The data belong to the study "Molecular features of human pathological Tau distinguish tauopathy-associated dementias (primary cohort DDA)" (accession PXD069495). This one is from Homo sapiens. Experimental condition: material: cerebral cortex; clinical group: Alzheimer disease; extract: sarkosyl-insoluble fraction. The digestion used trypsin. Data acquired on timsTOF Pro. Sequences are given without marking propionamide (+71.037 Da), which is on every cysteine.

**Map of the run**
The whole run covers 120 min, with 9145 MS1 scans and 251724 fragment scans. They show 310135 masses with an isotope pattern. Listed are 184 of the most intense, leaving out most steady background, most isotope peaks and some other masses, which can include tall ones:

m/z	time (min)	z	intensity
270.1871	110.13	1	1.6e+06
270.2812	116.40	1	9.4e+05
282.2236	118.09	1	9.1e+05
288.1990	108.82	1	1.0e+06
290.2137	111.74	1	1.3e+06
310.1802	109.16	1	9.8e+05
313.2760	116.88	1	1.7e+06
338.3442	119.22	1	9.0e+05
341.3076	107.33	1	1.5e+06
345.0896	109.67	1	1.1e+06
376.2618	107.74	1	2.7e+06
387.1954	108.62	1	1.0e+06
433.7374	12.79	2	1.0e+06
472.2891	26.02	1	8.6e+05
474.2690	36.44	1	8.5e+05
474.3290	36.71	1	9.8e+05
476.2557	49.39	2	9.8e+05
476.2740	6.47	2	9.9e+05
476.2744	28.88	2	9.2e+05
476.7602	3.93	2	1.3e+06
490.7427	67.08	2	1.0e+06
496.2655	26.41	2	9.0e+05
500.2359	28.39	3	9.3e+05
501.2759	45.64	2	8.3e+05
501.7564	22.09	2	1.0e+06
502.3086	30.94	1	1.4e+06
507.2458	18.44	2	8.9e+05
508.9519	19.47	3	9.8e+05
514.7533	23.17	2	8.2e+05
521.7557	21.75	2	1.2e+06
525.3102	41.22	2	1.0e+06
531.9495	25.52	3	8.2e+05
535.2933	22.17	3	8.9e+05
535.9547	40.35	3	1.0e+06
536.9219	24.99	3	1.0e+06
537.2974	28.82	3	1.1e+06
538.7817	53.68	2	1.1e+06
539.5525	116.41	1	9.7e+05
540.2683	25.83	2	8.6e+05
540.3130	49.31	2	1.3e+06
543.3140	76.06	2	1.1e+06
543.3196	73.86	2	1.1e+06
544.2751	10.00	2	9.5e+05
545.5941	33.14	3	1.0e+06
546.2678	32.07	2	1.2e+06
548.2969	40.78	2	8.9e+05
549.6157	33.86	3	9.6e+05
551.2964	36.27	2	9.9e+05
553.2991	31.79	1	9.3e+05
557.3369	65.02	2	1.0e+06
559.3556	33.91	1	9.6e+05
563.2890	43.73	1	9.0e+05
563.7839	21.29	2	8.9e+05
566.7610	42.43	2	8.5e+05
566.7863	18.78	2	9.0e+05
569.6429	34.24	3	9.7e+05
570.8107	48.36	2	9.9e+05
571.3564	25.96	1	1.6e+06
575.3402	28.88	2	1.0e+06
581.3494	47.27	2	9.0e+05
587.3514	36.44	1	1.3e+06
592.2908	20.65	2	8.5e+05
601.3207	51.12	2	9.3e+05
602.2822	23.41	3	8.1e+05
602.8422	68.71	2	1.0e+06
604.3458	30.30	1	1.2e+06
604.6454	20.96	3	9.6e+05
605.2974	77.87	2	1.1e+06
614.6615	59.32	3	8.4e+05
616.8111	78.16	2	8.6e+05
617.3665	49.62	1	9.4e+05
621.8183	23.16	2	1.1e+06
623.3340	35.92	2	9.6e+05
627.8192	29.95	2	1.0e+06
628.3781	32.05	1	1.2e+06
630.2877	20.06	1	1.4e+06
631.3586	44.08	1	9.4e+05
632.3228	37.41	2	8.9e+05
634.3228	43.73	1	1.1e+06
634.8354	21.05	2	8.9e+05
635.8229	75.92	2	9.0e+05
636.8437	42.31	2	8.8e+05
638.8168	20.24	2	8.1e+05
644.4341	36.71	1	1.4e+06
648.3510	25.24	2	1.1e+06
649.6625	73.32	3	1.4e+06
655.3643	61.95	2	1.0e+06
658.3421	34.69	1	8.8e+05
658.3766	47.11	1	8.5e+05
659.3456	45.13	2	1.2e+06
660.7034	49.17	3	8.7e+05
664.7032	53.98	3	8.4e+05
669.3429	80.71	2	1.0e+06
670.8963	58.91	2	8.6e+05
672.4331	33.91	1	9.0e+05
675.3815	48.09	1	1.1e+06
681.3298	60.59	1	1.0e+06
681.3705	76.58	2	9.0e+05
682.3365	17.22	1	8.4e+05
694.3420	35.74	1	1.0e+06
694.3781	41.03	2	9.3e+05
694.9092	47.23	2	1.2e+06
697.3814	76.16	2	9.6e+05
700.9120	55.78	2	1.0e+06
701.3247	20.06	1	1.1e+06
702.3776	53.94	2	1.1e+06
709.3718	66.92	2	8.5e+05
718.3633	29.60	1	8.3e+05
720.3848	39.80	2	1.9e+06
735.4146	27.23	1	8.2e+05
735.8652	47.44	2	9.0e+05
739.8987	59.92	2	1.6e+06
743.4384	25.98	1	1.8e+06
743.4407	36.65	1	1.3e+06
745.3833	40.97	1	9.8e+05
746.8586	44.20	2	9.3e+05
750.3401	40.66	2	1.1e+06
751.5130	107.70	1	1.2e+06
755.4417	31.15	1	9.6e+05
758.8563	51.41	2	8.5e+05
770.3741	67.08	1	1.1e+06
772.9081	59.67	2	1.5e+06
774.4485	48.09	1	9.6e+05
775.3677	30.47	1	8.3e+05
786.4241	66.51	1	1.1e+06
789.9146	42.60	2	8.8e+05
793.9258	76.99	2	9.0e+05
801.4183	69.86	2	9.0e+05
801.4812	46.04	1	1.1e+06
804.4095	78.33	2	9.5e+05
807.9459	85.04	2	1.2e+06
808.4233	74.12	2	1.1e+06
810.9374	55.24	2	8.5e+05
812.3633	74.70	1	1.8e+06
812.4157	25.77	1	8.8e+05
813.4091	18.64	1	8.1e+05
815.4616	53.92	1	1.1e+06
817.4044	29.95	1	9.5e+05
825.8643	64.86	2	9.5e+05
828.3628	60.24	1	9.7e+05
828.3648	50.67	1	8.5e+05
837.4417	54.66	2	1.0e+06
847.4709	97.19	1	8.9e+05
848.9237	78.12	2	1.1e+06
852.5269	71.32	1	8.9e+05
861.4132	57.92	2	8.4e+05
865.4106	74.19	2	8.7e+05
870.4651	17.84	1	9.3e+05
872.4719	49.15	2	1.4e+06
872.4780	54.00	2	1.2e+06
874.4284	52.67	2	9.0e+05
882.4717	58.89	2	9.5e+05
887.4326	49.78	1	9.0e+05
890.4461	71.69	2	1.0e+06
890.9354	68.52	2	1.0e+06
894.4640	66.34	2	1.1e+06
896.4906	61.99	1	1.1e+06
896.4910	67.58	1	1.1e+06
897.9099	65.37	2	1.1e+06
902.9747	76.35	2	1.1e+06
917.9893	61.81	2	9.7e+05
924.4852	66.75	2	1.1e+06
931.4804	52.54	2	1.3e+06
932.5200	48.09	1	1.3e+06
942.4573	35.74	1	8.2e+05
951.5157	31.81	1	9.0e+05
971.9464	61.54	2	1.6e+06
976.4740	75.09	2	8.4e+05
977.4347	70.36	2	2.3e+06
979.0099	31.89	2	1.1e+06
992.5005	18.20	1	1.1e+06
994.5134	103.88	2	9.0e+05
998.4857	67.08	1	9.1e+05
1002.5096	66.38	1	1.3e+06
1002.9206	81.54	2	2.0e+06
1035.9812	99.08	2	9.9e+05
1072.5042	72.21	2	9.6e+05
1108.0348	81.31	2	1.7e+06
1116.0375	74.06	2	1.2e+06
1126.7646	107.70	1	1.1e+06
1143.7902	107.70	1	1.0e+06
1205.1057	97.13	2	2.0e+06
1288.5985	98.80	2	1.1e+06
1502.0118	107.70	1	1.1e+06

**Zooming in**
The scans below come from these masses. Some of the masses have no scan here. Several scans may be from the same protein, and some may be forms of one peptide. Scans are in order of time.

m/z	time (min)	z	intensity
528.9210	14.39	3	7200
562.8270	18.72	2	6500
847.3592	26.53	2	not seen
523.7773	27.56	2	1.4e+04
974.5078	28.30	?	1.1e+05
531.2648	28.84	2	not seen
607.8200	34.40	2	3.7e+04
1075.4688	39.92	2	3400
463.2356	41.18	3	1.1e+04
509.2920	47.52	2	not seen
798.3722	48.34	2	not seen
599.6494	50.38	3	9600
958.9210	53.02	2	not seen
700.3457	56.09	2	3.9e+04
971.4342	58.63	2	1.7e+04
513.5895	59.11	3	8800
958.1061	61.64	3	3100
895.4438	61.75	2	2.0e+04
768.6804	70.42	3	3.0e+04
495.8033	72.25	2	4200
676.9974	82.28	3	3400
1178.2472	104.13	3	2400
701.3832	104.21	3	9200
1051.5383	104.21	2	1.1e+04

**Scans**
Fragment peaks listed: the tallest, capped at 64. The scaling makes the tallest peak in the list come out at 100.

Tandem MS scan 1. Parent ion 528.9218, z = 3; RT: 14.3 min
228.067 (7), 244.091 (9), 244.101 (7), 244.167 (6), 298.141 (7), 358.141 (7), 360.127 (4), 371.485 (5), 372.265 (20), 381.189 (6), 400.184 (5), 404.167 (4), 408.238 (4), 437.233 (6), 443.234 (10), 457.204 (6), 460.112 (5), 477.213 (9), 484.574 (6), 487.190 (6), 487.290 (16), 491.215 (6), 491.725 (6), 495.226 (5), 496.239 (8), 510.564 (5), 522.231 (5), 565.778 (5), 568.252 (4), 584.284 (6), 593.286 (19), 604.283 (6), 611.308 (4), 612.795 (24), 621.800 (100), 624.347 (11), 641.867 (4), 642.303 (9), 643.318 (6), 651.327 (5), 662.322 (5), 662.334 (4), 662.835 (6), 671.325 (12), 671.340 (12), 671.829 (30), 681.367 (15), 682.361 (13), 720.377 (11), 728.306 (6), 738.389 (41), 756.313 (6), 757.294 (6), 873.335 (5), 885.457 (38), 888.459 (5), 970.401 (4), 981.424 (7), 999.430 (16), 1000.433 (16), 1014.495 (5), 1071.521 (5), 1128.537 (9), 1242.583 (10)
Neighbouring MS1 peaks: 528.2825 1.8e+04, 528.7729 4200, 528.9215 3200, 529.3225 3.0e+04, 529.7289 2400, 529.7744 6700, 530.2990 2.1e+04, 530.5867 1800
Fragment ions: {"244.167": "y2", "372.265": "y3", "487.290": "y4", "624.347": "y5", "681.367": "y6", "738.389": "y7", "885.457": "y8", "443.234": "y8++", "1014.495": "y9", "1071.521": "y10", "1128.537": "y11", "593.286": "y12++", "1242.583": "y13", "621.800": "y13++", "671.325": "y14++", "244.091": "b2", "400.184": "b4", "457.204": "b5", "720.377": "y7-H2O", "584.284": "y12-H2O++", "612.795": "y13-H2O++", "662.322": "y14-H2O++", "381.189": "int. HDK"}
Matches:
1. DQVGGGGEFGGHDKPK (confidence 99%)
From: Vesicular inhibitory amino acid transporter (SLC32A1, Q9H598)

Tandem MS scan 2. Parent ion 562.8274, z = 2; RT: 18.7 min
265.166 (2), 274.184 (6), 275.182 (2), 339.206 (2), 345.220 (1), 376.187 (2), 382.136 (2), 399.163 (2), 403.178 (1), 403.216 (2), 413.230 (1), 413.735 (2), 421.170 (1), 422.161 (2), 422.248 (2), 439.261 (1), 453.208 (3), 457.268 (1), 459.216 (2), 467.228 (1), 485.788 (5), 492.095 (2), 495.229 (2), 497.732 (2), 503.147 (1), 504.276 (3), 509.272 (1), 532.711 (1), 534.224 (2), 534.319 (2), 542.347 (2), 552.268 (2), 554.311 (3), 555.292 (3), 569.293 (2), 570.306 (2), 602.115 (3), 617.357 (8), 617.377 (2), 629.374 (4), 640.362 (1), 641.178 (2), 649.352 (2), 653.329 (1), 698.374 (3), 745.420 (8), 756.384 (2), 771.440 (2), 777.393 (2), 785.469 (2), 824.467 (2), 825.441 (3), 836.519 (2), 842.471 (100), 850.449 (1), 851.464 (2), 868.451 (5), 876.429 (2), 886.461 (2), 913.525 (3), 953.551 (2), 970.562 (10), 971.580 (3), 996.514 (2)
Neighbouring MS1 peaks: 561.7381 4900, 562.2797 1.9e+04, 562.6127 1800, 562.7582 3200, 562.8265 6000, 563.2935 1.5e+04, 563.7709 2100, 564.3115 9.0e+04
Fragment ions: {"274.184": "y2", "504.276": "y4", "617.357": "y5", "745.420": "y6", "842.471": "y7", "970.562": "y8", "485.788": "y8++", "534.319": "y9++", "851.464": "b8", "824.467": "y7-H2O", "825.441": "y7-NH3", "413.230": "y7-NH3++", "953.551": "y8-NH3", "265.166": "b3-H2O", "554.311": "parent-NH3++", "569.293": "int. PQLTE"}
Matches:
1. GPKPQLTEVR (confidence 99%)
From: Tetratricopeptide repeat protein 7B (TTC7B, Q86TV6)

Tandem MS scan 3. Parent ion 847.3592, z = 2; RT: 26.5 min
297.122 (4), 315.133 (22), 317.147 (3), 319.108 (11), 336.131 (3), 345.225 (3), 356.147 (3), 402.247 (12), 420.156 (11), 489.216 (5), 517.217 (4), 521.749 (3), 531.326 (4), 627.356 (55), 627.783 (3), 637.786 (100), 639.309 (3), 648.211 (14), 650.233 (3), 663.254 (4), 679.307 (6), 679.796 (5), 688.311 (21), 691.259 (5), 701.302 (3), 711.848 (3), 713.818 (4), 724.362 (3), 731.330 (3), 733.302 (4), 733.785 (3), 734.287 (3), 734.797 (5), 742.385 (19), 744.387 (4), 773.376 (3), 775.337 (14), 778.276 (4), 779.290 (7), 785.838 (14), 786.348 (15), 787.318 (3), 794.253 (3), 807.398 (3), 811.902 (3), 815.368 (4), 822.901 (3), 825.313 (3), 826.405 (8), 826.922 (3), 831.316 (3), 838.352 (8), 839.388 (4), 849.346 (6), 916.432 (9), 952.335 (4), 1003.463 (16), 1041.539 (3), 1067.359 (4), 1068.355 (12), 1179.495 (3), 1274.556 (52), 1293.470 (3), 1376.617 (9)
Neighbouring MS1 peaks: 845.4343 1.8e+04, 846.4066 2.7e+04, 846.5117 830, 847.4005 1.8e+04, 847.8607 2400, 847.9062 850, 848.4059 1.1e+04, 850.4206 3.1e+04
Fragment ions: {"345.225": "y3", "402.247": "y4", "627.356": "y6", "742.385": "y7", "916.432": "y8", "1003.463": "y9", "1274.556": "y11", "637.786": "y11++", "688.311": "y12++", "775.337": "y13++", "319.108": "b3", "420.156": "b4", "691.259": "b6", "952.335": "b8", "1067.359": "b9", "679.307": "y12-H2O++", "679.796": "y12-NH3++", "838.352": "parent-H2O++", "648.211": "int. PCSCD"}
Matches:
1. SGCTPCSCDPQGAVR (confidence 99%)
From: Agrin (AGRN, O00468)

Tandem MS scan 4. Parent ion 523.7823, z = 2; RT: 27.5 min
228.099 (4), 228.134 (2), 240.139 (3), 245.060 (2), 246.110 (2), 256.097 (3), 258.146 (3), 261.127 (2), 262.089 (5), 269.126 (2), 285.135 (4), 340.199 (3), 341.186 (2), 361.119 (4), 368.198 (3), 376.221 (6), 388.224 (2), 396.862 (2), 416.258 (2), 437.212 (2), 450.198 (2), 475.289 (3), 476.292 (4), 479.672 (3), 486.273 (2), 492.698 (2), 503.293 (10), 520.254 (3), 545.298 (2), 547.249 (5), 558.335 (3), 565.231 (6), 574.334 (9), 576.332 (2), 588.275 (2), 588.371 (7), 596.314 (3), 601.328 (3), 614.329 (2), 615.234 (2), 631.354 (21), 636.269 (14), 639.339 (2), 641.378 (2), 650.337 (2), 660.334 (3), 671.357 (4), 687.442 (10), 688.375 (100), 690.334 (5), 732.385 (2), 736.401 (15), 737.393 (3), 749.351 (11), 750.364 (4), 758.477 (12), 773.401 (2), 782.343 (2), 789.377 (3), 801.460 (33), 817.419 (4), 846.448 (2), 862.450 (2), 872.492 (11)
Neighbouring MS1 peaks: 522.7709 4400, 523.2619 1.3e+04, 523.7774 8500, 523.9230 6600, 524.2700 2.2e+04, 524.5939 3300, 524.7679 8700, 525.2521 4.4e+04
Fragment ions: {"416.258": "y4", "503.293": "y5", "574.334": "y6", "631.354": "y7", "688.375": "y8", "801.460": "y9", "872.492": "y10", "246.110": "b3", "486.273": "y5-NH3", "614.329": "y7-NH3", "671.357": "y8-NH3", "228.099": "b3-H2O", "341.186": "b4-H2O", "228.134": "int. LGG", "258.146": "int. SLG"}
Matches:
1. SSALGGASLGAR (confidence 99%)
From: N-acetyl-D-glucosamine kinase (NAGK, Q9UJ70)

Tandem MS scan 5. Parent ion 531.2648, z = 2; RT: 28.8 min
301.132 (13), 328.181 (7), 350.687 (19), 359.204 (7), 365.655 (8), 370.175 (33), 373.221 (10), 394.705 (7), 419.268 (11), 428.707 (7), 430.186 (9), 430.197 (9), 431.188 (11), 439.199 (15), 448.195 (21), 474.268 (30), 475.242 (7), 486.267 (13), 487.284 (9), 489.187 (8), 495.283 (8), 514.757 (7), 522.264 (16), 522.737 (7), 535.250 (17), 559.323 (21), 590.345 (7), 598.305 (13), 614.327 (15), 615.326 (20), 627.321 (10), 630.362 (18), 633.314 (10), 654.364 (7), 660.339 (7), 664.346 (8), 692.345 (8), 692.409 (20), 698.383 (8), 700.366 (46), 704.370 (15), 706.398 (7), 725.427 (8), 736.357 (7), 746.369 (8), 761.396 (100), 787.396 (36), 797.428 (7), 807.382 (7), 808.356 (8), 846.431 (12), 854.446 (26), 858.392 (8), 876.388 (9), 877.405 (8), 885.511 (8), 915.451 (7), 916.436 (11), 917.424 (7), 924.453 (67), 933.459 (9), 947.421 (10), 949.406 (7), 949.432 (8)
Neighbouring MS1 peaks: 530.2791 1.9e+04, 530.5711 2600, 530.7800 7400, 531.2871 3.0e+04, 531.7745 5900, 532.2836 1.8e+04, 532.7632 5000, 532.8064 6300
Fragment ions: {"486.267": "y4", "614.327": "y5", "761.396": "y6", "924.453": "y7", "301.132": "b2", "448.195": "b3", "370.175": "y3-NH3", "430.186": "b3-H2O", "522.264": "parent-H2O++", "439.199": "int. YFQ"}
Matches:
1. HYFQVPDR (confidence 95%)
From: N-acetyl-D-glucosamine kinase (NAGK, Q9UJ70)

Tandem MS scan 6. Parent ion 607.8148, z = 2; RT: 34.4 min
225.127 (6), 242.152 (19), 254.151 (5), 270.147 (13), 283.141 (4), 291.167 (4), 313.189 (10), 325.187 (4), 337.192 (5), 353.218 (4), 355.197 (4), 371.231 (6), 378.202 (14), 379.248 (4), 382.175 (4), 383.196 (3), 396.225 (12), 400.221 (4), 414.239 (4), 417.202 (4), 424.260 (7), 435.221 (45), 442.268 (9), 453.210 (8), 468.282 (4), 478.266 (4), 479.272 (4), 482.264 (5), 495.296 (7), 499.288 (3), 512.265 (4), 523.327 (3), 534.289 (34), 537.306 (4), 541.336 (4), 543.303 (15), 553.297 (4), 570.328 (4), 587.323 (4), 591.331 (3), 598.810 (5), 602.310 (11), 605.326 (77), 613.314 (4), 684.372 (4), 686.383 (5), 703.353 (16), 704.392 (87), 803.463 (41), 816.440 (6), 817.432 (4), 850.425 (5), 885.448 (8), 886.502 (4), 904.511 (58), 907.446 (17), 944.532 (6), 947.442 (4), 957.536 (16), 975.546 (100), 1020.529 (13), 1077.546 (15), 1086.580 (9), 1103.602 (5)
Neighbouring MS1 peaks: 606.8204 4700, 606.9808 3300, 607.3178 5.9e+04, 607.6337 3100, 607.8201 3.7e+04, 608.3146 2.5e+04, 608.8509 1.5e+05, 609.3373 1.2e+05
Fragment ions: {"602.310": "y5", "703.353": "y6", "850.425": "y7", "907.446": "y8", "1020.529": "y9", "1077.546": "y10", "512.265": "b5", "613.314": "b6", "417.202": "y7-NH3++", "598.810": "parent-H2O++"}
Matches:
1. HGLGFTPAMQR (confidence 90%)
From: ATP-binding cassette sub-family F member 2 (ABCF2, Q9UG63)

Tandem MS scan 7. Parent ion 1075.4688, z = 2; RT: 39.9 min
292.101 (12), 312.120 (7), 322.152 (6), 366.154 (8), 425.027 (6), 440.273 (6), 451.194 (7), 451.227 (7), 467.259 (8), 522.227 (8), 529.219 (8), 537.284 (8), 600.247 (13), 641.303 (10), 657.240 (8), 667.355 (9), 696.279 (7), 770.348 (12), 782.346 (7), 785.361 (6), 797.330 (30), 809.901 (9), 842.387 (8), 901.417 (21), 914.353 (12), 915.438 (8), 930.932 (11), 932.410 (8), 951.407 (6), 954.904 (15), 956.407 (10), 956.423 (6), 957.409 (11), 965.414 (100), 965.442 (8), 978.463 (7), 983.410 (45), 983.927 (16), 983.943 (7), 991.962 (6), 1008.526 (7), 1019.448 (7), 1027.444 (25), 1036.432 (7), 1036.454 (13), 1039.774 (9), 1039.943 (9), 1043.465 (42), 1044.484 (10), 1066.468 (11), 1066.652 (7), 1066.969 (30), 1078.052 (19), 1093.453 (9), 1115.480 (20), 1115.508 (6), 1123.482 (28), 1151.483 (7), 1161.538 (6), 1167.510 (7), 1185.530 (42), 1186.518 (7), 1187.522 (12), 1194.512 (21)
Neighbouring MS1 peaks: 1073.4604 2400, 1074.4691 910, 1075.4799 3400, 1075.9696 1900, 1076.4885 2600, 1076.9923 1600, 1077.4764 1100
Fragment ions: {"322.152": "y2", "451.194": "y3", "522.227": "y4", "696.279": "y5", "797.330": "y6", "965.414": "y8", "1036.454": "y9", "1123.482": "y10", "1194.512": "y11", "954.904": "y18++", "983.410": "y19++", "1039.943": "y20++", "467.259": "b6", "641.303": "b7", "770.348": "b8", "956.407": "b10", "1027.444": "b11", "1185.530": "b13", "901.417": "y8-CH4SO", "951.407": "y19-CH4SO++", "1167.510": "b13-H2O", "1043.465": "parent-CH4SO++", "1066.468": "parent-H2O++", "1066.969": "parent-NH3++", "957.409": "b10 isotope"}
Matches:
1. ALGPAGCEADASAPATCAEM[Oxidation]R (confidence 99%)
From: Agrin (AGRN, O00468)

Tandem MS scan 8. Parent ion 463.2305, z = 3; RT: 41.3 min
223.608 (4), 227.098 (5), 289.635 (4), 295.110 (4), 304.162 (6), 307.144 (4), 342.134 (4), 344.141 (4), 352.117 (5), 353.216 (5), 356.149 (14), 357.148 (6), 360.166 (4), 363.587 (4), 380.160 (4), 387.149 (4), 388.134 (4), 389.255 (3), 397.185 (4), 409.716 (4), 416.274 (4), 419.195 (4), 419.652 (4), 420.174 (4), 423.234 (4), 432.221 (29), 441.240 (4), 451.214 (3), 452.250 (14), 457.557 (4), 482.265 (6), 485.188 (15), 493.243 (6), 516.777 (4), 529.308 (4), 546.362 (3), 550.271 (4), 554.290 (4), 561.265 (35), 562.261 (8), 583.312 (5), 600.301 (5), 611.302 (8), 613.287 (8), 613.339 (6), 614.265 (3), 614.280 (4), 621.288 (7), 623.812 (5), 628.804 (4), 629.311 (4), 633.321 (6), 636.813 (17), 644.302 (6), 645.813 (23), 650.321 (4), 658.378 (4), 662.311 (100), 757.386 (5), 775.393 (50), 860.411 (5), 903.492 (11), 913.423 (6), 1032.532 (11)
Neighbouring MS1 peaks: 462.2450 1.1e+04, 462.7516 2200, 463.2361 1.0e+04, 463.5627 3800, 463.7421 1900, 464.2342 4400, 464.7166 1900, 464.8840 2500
Fragment ions: {"304.162": "y2", "432.221": "y3", "561.265": "y4", "662.311": "y5", "775.393": "y6", "903.492": "y7", "452.250": "y7++", "1032.532": "y8", "516.777": "y8++", "645.813": "y10++", "356.149": "b3", "485.188": "b4", "613.287": "b5", "307.144": "b5++", "644.302": "y5-H2O", "757.386": "y6-H2O", "636.813": "y10-H2O++", "457.557": "parent-NH3+++", "387.149": "int. EQE", "388.134": "int. EEE"}
Matches:
1. PEEEKLTEQER (confidence 99%)
From: KIF-binding protein (KIFBP, Q96EK5)

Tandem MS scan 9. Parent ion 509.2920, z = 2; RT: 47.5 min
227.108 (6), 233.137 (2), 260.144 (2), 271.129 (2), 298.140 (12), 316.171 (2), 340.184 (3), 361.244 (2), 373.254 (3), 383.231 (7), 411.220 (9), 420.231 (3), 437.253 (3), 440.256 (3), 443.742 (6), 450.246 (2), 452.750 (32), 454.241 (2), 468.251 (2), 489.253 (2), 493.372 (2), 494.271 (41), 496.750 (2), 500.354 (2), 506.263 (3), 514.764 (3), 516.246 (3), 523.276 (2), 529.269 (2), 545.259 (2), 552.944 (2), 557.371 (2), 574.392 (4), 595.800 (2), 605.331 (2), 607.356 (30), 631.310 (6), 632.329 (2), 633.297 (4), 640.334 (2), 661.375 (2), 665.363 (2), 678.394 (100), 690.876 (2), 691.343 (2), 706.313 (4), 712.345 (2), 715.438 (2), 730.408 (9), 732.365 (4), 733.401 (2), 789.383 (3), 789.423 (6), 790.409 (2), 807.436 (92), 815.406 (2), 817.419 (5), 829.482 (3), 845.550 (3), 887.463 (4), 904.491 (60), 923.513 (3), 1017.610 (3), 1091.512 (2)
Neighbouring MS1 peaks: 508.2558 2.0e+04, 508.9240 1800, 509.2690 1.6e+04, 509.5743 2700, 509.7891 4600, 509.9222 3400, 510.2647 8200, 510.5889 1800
Fragment ions: {"437.253": "y3", "494.271": "y4", "607.356": "y5", "678.394": "y6", "807.436": "y7", "904.491": "y8", "452.750": "y8++", "340.184": "b3", "411.220": "b4", "420.231": "y3-NH3", "661.375": "y6-NH3", "789.423": "y7-H2O", "790.409": "y7-NH3", "887.463": "y8-NH3", "443.742": "y8-H2O++", "383.231": "a4", "298.140": "int. PEA", "631.310": "int. PEALGY"}
Matches:
1. IPEALGYVR (confidence 99%)
From: Tetratricopeptide repeat protein 7B (TTC7B, Q86TV6)

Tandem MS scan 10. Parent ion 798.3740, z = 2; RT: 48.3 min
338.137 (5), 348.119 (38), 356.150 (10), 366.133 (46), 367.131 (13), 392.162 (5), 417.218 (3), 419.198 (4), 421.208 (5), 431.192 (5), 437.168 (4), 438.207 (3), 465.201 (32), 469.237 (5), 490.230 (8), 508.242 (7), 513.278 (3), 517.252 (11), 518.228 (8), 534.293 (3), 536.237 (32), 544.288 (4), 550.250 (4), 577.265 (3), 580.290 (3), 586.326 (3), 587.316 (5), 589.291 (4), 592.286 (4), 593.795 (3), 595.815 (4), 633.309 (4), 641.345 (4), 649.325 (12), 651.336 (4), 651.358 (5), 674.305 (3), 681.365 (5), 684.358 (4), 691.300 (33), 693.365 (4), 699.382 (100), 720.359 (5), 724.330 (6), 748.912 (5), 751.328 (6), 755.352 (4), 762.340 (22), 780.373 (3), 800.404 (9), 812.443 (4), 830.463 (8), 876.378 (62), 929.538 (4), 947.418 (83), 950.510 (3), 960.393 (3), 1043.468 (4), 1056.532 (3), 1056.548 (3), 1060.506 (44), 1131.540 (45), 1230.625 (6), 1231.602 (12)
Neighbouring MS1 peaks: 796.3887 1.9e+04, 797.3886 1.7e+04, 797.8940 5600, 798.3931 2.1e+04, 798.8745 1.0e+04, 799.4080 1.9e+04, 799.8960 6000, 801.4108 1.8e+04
Fragment ions: {"517.252": "y4", "691.300": "y5", "762.340": "y6", "876.378": "y7", "947.418": "y8", "1060.506": "y9", "1131.540": "y10", "1230.625": "y11", "366.133": "b3", "465.201": "b4", "536.237": "b5", "649.325": "b6", "720.359": "b7", "1043.468": "y9-NH3", "348.119": "b3-H2O", "518.228": "b5-H2O", "338.137": "a3", "508.242": "a5", "421.208": "int. SYVA"}
Matches:
1. DSYVAIANACCAPR (confidence 99%)
From: Vesicular inhibitory amino acid transporter (SLC32A1, Q9H598)

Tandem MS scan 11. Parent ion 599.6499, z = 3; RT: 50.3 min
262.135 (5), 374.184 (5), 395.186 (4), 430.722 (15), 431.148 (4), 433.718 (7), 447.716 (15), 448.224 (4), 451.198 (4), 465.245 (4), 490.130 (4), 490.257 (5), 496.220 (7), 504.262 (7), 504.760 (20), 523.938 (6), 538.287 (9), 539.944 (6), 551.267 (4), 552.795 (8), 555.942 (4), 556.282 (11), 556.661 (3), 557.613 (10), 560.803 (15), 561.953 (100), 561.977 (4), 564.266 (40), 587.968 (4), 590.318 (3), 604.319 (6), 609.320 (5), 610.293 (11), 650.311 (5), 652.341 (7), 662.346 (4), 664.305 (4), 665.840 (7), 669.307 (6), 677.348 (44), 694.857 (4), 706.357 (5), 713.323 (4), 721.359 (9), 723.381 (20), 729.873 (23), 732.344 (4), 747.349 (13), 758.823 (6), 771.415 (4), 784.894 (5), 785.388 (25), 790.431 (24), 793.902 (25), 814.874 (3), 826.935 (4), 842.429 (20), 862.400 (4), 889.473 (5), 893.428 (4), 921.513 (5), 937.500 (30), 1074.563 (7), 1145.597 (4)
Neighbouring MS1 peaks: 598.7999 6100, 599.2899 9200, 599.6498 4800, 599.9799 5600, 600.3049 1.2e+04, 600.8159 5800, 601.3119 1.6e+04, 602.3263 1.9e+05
Fragment ions: {"262.135": "y2", "564.266": "y5", "677.348": "y6", "790.431": "y7", "937.500": "y8", "1074.563": "y9", "1145.597": "y10", "665.840": "y12++", "729.873": "y13++", "793.902": "y14++", "842.429": "y15++", "561.953": "y15+++", "652.341": "b6", "723.381": "b7", "430.722": "b8++", "504.262": "b9++", "560.803": "b10++", "721.359": "y13-NH3++", "784.894": "y14-H2O++", "785.388": "y14-NH3++", "706.357": "b7-NH3", "610.293": "int. PQQNAA"}
Matches:
1. LPQQNAAHFLLSTNDK (confidence 99%)
From: Serine/threonine-protein phosphatase 2A 55 kDa regulatory subunit B delta isoform (PPP2R2D, Q66LE6)

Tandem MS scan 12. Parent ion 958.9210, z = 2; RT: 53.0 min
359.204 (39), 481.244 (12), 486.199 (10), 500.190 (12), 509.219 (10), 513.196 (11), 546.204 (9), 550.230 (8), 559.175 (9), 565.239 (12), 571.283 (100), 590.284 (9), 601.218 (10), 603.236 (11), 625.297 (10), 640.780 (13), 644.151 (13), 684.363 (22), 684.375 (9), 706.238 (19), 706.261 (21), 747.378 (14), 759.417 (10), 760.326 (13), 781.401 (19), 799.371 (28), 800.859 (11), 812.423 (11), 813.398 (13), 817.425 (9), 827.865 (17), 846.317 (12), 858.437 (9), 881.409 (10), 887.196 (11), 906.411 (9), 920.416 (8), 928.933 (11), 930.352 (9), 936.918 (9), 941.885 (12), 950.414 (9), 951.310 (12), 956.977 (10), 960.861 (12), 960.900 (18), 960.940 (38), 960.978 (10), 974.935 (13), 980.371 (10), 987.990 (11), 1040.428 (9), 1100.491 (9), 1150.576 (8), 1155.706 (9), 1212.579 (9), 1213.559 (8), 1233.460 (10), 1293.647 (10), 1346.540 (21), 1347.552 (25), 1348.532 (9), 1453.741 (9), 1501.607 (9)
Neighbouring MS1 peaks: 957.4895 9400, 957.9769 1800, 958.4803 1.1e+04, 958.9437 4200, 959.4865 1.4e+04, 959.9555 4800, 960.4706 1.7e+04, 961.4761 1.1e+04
Fragment ions: {"359.204": "y3", "571.283": "y5", "684.363": "y6", "812.423": "y8", "799.371": "y14++", "827.865": "y15++", "706.261": "b6", "1233.460": "b11", "1346.540": "b12", "950.414": "parent-NH3++", "1347.552": "b12 isotope"}
Matches:
1. FDGPCDPCQGALPDPSR (confidence 90%)
From: Agrin (AGRN, O00468)

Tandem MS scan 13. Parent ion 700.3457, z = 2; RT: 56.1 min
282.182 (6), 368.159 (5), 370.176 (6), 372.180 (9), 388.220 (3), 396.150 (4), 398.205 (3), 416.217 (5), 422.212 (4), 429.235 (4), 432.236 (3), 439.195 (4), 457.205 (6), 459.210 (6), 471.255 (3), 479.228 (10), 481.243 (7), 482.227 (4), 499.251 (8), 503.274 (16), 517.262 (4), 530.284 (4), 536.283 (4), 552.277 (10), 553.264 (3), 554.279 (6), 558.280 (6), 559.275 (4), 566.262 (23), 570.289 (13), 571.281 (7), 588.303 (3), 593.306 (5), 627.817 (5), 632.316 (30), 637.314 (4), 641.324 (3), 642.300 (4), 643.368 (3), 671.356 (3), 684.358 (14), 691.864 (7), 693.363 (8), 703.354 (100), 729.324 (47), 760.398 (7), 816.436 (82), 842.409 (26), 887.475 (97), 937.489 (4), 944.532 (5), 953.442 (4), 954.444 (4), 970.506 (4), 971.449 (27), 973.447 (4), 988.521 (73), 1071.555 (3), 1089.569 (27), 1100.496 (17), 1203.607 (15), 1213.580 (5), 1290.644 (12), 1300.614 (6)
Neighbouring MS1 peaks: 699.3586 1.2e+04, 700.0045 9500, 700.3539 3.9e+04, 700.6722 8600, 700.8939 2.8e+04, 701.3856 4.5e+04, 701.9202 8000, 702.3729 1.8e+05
Fragment ions: {"422.212": "y3", "479.228": "y4", "566.262": "y5", "729.324": "y6", "842.409": "y7", "971.449": "y8", "1100.496": "y9", "1213.580": "y10", "1300.614": "y11", "429.235": "b4", "558.280": "b5", "953.442": "y8-H2O", "642.300": "y11-NH3++", "282.182": "b3-H2O", "530.284": "a5", "372.180": "int. LEE", "459.210": "int. SLEE", "954.444": "y8-H2O isotope"}
Matches:
1. VSLEEIYSGCTK (confidence 99%)
From: DnaJ homolog subfamily B member 1 (DNAJB1, P25685) (or a close relative)

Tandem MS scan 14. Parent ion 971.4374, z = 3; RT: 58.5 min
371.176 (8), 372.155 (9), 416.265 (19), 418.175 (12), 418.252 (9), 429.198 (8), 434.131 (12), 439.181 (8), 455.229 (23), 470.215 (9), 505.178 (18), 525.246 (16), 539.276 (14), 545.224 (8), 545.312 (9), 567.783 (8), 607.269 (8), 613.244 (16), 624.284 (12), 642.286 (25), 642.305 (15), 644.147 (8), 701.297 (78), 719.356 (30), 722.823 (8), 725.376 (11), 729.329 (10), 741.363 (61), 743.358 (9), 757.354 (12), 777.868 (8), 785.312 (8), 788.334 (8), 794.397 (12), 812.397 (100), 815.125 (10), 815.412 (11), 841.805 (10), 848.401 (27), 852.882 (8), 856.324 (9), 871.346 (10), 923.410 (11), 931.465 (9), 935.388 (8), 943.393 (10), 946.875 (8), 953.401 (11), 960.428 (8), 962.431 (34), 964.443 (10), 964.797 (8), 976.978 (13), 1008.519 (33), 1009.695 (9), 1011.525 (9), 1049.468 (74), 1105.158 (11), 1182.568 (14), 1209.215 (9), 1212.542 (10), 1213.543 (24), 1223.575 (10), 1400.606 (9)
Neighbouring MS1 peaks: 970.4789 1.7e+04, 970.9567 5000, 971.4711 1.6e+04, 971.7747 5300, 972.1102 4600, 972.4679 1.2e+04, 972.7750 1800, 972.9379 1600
Fragment ions: {"416.265": "y3", "545.312": "y4", "719.356": "y5", "848.401": "y6", "962.431": "y7", "1049.468": "y8", "525.246": "y8++", "1212.542": "y9", "1400.606": "y11", "642.286": "b6", "741.363": "b7", "812.397": "b8", "1008.519": "b10", "1182.568": "b11", "624.284": "b6-H2O", "794.397": "b8-H2O", "371.176": "int. PVC", "418.175": "int. VCGS", "439.181": "int. STYS"}
Matches:
1. SPCPSVVAPVCGSDASTYSNECELQR (confidence 99%)
From: Agrin (AGRN, O00468)

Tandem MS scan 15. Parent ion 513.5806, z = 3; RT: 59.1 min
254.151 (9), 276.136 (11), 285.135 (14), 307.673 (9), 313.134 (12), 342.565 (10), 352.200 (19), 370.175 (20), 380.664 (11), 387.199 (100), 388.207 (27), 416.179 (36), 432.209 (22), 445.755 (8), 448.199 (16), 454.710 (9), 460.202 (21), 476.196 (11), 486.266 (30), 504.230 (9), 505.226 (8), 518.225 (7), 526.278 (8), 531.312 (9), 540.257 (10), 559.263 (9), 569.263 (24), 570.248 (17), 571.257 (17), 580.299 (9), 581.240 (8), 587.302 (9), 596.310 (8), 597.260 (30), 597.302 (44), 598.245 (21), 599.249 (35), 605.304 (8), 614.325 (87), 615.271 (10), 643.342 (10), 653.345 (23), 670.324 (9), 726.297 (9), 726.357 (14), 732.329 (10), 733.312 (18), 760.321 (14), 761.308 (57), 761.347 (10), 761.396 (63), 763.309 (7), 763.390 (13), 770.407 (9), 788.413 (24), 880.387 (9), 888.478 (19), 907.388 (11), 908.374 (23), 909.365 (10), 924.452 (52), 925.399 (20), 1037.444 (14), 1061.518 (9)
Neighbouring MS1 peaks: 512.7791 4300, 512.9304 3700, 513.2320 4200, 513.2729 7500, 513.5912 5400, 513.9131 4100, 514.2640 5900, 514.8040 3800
Against scan 5, the neutral mass is about 477.20 Da heavier. Shared peaks include scan 5's y4, y5, y6 and y7. Shifted by that mass: that scan's b3 to 925.399 (b7 here).
Fragment ions: {"387.199": "y3", "486.266": "y4", "614.325": "y5", "761.396": "y6", "924.452": "y7", "1061.518": "y8", "670.324": "y10++", "615.271": "b5", "925.399": "b7", "370.175": "y3-NH3", "596.310": "y5-H2O", "597.302": "y5-NH3", "313.134": "b3-H2O", "460.202": "b4-H2O", "597.260": "b5-H2O", "598.245": "b5-NH3", "760.321": "b6-H2O", "761.308": "b6-NH3", "380.664": "b6-H2O++", "907.388": "b7-H2O", "908.374": "b7-NH3", "518.225": "b8-H2O++", "276.136": "int. FQ", "285.135": "int. FH", "416.179": "int. MFH", "448.199": "int. FHY"}
Matches:
1. QAMFHYFQVPDR (confidence 99%)
From: N-acetyl-D-glucosamine kinase (NAGK, Q9UJ70)

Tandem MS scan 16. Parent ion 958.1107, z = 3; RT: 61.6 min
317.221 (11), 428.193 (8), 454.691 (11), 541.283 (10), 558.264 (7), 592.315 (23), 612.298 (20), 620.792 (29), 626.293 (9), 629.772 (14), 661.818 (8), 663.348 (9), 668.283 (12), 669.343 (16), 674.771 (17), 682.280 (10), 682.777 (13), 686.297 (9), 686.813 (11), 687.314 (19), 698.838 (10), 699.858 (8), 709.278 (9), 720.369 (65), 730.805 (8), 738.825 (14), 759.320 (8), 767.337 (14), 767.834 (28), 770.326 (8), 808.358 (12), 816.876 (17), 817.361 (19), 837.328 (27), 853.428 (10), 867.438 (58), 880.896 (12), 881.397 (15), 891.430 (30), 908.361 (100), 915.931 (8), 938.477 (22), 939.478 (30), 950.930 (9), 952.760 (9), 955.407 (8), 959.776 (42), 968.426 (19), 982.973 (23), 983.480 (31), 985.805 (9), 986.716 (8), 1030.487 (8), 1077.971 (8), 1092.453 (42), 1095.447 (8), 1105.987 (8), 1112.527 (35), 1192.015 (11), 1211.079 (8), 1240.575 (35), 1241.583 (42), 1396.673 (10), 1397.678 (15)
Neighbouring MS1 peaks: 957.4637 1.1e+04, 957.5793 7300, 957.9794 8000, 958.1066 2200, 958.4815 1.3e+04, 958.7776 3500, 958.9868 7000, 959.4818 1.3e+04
Fragment ions: {"317.221": "y3", "592.315": "y5", "663.348": "y6", "720.369": "y7", "867.438": "y8", "938.477": "y9", "1112.527": "y10", "1240.575": "y11", "620.792": "y11++", "1396.673": "y13", "698.838": "y13++", "982.973": "y18++", "709.278": "b6", "837.328": "b7", "908.361": "b8", "454.691": "b8++", "1092.453": "b10", "682.280": "b12++", "738.825": "b13++", "767.337": "b14++", "816.876": "b15++", "880.896": "b16++", "661.818": "y12-NH3++", "808.358": "b15-NH3++", "541.283": "int. PCLGV", "626.293": "int. PSPCLG", "669.343": "int. PCLGVQ", "682.777": "b12++ isotope", "881.397": "b16++ isotope", "983.480": "y18++ isotope", "1241.583": "y11 isotope", "1397.678": "y13 isotope"}
Matches:
1. HQGPCDQAPSPCLGVQCAFGATCAVK (confidence 99%)
From: Agrin (AGRN, O00468)

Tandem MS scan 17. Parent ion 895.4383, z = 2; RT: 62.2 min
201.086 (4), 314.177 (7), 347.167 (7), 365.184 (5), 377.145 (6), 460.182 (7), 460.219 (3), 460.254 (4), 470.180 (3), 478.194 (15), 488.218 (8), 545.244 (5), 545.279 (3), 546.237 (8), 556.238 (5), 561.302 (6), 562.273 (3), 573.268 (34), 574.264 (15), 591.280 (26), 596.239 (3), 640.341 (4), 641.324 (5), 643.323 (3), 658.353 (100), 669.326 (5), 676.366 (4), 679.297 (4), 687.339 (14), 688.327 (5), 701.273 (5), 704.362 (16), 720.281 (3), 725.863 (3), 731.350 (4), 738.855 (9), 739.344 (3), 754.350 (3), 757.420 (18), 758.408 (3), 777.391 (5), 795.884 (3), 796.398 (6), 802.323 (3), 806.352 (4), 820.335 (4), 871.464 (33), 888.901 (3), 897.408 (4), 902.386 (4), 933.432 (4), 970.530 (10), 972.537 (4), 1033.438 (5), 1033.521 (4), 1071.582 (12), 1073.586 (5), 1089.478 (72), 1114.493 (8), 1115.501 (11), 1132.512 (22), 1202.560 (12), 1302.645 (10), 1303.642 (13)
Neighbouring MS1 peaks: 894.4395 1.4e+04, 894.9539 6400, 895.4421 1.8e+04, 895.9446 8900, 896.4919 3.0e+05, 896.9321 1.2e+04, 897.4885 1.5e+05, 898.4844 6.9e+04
Fragment ions: {"347.167": "y3", "460.254": "y4", "561.302": "y5", "658.353": "y6", "757.420": "y7", "871.464": "y8", "970.530": "y9", "1071.582": "y10", "1302.645": "y12", "738.855": "y13++", "201.086": "b2", "314.177": "b3", "488.218": "b4", "545.244": "b5", "820.335": "b7", "1033.438": "b9", "1132.512": "b10", "640.341": "y6-H2O", "641.324": "y6-NH3", "643.323": "y12-NH3++", "701.273": "b6-H2O", "802.323": "b7-H2O", "1114.493": "b10-H2O", "1115.501": "b10-NH3", "1303.642": "y12 isotope"}
Matches:
1. EALCGCTVNVPTLDGR (confidence 99%)
From: DnaJ homolog subfamily B member 1 (DNAJB1, P25685)

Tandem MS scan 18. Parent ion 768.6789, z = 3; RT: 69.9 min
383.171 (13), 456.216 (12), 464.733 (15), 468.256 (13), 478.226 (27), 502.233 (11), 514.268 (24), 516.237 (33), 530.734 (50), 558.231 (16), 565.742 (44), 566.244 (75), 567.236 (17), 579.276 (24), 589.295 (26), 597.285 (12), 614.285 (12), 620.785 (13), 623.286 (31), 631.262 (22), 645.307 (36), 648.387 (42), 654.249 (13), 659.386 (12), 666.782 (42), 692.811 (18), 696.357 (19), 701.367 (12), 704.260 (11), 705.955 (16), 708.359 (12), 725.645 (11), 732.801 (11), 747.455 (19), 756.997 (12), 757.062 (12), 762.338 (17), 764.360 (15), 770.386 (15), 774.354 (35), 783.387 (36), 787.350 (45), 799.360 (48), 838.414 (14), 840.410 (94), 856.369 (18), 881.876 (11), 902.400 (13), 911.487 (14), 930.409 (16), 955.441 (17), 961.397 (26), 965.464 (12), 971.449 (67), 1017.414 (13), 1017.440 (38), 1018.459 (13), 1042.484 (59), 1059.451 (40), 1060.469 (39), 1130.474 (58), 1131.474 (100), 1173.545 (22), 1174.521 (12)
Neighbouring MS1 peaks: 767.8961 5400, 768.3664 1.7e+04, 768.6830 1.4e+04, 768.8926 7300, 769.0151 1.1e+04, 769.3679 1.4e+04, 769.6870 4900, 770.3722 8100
Fragment ions: {"597.285": "y5", "696.357": "y6", "783.387": "y7", "840.410": "y8", "971.449": "y9", "1042.484": "y10", "1173.545": "y11", "383.171": "b4", "799.360": "b8", "930.409": "b9", "1059.451": "b10", "1130.474": "b11", "565.742": "b11++", "631.262": "b12++", "666.782": "b13++", "579.276": "y5-H2O", "902.400": "a9", "762.338": "parent-H2O+++", "566.244": "b11++ isotope", "1131.474": "b11 isotope"}
Matches:
1. ASSHSTDLMEAMAMGSVEASYK via the M+1 peak (confidence 90%)
From: Isoform M1 of Pyruvate kinase PKM (PKM, P14618-2)
Probably co-isolated: SWHNVYCVINNQEMGFYK, charge 3, m/z 768.35; its peaks: y4 514.268, y5 645.307, y6 774.354, b6 787.350, b7 961.397, b8 1060.469

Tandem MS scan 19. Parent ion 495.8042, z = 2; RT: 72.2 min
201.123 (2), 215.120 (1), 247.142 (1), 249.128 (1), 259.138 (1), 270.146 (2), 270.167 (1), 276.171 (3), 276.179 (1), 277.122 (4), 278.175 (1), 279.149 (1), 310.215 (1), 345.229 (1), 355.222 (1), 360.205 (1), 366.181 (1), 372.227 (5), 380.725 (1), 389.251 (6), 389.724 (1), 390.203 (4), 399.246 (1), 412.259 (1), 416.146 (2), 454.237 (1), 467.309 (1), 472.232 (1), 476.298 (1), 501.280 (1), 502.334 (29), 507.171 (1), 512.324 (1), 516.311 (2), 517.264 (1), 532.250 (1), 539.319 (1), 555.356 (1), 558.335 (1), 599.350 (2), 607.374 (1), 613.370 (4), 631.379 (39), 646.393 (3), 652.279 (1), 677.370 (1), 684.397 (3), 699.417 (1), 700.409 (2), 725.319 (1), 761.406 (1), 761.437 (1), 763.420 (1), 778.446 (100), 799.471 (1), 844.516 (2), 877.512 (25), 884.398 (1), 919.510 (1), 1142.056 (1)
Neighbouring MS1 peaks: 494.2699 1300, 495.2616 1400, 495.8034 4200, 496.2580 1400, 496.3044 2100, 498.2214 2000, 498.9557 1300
Fragment ions: {"276.171": "y2", "389.251": "y3", "502.334": "y4", "631.379": "y5", "778.446": "y6", "389.724": "y6++", "877.512": "y7", "259.138": "y2-NH3", "372.227": "y3-NH3", "613.370": "y5-H2O", "380.725": "y6-H2O++", "247.142": "int. VF", "390.203": "int. FEL"}
Matches:
1. IVFELLTR (confidence 99%)
From: Dual specificity calcium/calmodulin-dependent 3',5'-cyclic nucleotide phosphodiesterase 1B (PDE1B, Q01064)

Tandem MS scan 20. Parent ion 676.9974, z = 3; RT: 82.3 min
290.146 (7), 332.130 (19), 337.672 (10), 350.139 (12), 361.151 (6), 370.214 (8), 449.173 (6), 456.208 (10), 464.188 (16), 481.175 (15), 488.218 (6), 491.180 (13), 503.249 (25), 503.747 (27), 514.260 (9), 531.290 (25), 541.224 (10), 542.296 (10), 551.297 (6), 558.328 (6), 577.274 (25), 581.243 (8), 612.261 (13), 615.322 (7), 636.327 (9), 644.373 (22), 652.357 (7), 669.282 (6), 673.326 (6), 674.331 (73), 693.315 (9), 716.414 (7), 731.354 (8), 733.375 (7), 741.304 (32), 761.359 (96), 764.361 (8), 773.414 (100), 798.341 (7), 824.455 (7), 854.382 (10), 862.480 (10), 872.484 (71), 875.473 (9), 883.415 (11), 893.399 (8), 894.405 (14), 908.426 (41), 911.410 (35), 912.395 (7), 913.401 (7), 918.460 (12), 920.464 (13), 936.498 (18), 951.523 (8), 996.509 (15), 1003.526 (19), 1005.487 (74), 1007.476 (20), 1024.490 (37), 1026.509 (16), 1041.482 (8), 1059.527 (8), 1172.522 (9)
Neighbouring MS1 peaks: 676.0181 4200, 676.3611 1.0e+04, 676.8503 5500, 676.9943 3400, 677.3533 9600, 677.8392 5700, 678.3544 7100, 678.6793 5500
Fragment ions: {"290.146": "y2", "464.188": "y3", "577.274": "y4", "674.331": "y5", "337.672": "y5++", "761.359": "y6", "908.426": "y7", "1005.487": "y8", "503.249": "y8++", "541.224": "b5", "612.261": "b6", "741.304": "b7", "854.382": "b8", "911.410": "b9", "456.208": "b9++", "1024.490": "b10", "636.327": "y11-NH3++", "893.399": "b9-H2O", "1007.476": "b10-NH3", "503.747": "b10-H2O++", "883.415": "a9", "542.296": "int. PFSPL"}
Matches:
1. [Gln->pyro-Glu]-QGDKEAELGLPFSPLCDR (confidence 99%)
From: Dual specificity calcium/calmodulin-dependent 3',5'-cyclic nucleotide phosphodiesterase 1B (PDE1B, Q01064) (or a close relative)

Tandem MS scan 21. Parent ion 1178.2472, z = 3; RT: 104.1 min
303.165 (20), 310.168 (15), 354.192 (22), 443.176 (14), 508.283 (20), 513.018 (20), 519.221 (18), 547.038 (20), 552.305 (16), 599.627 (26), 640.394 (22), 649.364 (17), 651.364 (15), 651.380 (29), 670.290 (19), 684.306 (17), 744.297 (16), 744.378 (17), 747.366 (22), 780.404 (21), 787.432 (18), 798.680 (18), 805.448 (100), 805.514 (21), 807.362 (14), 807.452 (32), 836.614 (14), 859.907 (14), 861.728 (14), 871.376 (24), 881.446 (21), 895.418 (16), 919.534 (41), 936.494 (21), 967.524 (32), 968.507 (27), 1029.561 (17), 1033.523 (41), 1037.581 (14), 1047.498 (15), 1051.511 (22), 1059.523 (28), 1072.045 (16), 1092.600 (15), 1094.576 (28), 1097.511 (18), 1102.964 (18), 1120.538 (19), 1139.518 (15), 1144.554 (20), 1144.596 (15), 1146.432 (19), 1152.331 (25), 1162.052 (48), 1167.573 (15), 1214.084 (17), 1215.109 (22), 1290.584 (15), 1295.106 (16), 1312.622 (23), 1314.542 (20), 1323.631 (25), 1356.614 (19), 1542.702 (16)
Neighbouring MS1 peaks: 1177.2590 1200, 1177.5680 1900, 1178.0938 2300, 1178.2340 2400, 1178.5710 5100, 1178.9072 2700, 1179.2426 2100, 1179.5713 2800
Fragment ions: {"552.305": "y4", "651.364": "y5", "805.448": "y7", "649.364": "b6", "780.404": "b7", "881.446": "b8", "1356.614": "b13", "787.432": "y7-H2O", "1144.554": "y20-H2O++", "1051.511": "b10-H2O"}
Matches:
1. STFLSLMTSTASEAASYEFTTLTCIPGVIEYK (confidence 60%)
From: Developmentally-regulated GTP-binding protein 2 (DRG2, P55039), if the peptide is right

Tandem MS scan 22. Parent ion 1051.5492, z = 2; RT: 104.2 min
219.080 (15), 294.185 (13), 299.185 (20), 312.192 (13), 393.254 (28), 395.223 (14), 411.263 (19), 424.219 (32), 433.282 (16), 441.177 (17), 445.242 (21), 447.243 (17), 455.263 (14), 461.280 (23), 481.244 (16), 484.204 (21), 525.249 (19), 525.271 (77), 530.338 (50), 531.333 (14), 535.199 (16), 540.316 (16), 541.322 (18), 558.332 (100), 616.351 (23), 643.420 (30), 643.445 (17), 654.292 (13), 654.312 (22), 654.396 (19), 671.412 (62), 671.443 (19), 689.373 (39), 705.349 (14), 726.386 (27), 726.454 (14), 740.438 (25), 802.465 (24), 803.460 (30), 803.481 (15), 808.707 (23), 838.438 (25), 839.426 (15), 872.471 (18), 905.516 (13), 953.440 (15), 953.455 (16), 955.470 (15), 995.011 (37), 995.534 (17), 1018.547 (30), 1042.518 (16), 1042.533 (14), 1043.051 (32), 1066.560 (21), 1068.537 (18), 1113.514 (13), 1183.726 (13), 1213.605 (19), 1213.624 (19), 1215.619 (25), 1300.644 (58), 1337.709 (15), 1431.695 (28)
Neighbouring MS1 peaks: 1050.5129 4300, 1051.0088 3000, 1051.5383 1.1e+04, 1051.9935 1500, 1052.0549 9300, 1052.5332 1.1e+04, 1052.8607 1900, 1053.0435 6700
Fragment ions: {"424.219": "y4", "525.271": "y5", "654.312": "y6", "838.438": "y8", "953.455": "y9", "1066.560": "y10", "1213.605": "y11", "1300.644": "y12", "1431.695": "y13", "995.011": "y18++", "312.192": "b3", "411.263": "b4", "558.332": "b5", "671.412": "b6", "802.465": "b7", "294.185": "b3-H2O", "393.254": "b4-H2O", "540.316": "b5-H2O", "1018.547": "b9-H2O", "530.338": "a5", "643.420": "a6", "1042.533": "parent-H2O++", "1043.051": "parent-NH3++", "219.080": "int. MS", "461.280": "int. TVFL", "689.373": "int. PTVFLM"}
Matches:
1. IPTVFLMSFLDALETGYGK (confidence 99%)
From: Dual specificity calcium/calmodulin-dependent 3',5'-cyclic nucleotide phosphodiesterase 1B (PDE1B, Q01064)

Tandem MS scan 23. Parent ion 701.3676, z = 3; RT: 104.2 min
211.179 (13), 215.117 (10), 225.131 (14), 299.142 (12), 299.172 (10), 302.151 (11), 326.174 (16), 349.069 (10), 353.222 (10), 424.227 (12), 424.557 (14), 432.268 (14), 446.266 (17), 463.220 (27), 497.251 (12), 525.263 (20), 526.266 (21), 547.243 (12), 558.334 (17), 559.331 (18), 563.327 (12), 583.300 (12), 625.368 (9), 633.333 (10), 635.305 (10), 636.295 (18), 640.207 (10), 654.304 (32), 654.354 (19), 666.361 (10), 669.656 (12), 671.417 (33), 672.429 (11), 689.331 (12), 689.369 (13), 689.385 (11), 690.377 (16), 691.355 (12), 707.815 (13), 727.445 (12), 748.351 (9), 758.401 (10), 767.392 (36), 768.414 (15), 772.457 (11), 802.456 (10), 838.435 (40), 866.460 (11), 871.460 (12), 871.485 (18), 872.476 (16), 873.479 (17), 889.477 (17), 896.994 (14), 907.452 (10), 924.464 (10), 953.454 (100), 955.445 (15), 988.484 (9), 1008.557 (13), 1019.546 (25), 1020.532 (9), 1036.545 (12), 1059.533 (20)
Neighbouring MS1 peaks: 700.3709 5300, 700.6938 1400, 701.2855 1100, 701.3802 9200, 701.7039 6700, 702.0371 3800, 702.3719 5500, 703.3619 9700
Same neutral mass as scan 22, at another charge and at about the same time. The peaks in common include that scan's b5, b6, b7, y4, y5, y6, y8 and y9.
Fragment ions: {"424.227": "y4", "525.263": "y5", "654.304": "y6", "767.392": "y7", "838.435": "y8", "953.454": "y9", "558.334": "b5", "671.417": "b6", "802.456": "b7", "889.477": "b8", "1036.545": "b9", "636.295": "y6-H2O", "871.485": "b8-H2O", "1008.557": "a9", "463.220": "int. SFLD", "689.369": "int. PTVFLM"}
Matches:
1. IPTVFLMSFLDALETGYGK (confidence 99%)
From: Dual specificity calcium/calmodulin-dependent 3',5'-cyclic nucleotide phosphodiesterase 1B (PDE1B, Q01064)

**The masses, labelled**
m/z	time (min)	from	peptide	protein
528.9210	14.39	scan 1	DQVGGGGEFGGHDKPK	SLC32A1
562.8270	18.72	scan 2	GPKPQLTEVR	TTC7B
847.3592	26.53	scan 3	SGCTPCSCDPQGAVR	AGRN
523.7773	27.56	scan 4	SSALGGASLGAR	NAGK
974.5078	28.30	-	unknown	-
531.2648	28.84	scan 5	HYFQVPDR	NAGK
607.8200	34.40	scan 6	HGLGFTPAMQR	ABCF2
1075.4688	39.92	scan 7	ALGPAGCEADASAPATCAEM[Oxidation]R	AGRN
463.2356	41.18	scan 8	PEEEKLTEQER	KIFBP
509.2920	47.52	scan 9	IPEALGYVR	TTC7B
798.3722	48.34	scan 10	DSYVAIANACCAPR	SLC32A1
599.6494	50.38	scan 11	LPQQNAAHFLLSTNDK	PPP2R2D
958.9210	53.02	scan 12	FDGPCDPCQGALPDPSR	AGRN
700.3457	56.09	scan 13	VSLEEIYSGCTK	DNAJB1 (or a close relative)
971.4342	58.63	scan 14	SPCPSVVAPVCGSDASTYSNECELQR	AGRN
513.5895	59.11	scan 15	QAMFHYFQVPDR	NAGK
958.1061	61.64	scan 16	HQGPCDQAPSPCLGVQCAFGATCAVK	AGRN
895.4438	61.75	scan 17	EALCGCTVNVPTLDGR	DNAJB1
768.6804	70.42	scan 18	ASSHSTDLMEAMAMGSVEASYK via the M+1 peak	PKM
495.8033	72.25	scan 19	IVFELLTR	PDE1B
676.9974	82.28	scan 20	[Gln->pyro-Glu]-QGDKEAELGLPFSPLCDR	PDE1B (or a close relative)
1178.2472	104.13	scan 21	STFLSLMTSTASEAASYEFTTLTCIPGVIEYK (uncertain)	DRG2, if the peptide is right
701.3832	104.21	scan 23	IPTVFLMSFLDALETGYGK	PDE1B
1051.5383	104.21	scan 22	IPTVFLMSFLDALETGYGK	PDE1B

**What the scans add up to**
- Scans 1 and 10: 2 peptides of Vesicular inhibitory amino acid transporter (SLC32A1, Q9H598). These scans cover residues 100-115 and 184-197 of its 525 residues.
- Scans 2 and 9: 2 peptides of Tetratricopeptide repeat protein 7B (TTC7B, Q86TV6). These scans cover residues 70-79 and 531-539 of its 843 residues.
- Scans 3, 7, 12, 14 and 16: 5 peptides of Agrin (AGRN, O00468). These scans cover residues 200-225, 313-329, 457-482, 842-856 and 885-905 of its 2068 residues.
- Scans 4, 5 and 15: 3 peptides of N-acetyl-D-glucosamine kinase (NAGK, Q9UJ70). These scans cover residues 186-197 and 310-321 of its 344 residues.
- Scans 13 and 17: 2 peptides of DnaJ homolog subfamily B member 1 (DNAJB1, P25685). These scans cover residues 170-181 and 264-279 of its 340 residues. 1 of the peptides could also come from a close relative.
- Scans 19, 20, 22 and 23: 3 peptides of Dual specificity calcium/calmodulin-dependent 3',5'-cyclic nucleotide phosphodiesterase 1B (PDE1B, Q01064). These scans cover residues 183-190, 199-217 and 395-412 of its 536 residues. 1 of the peptides could also come from a close relative.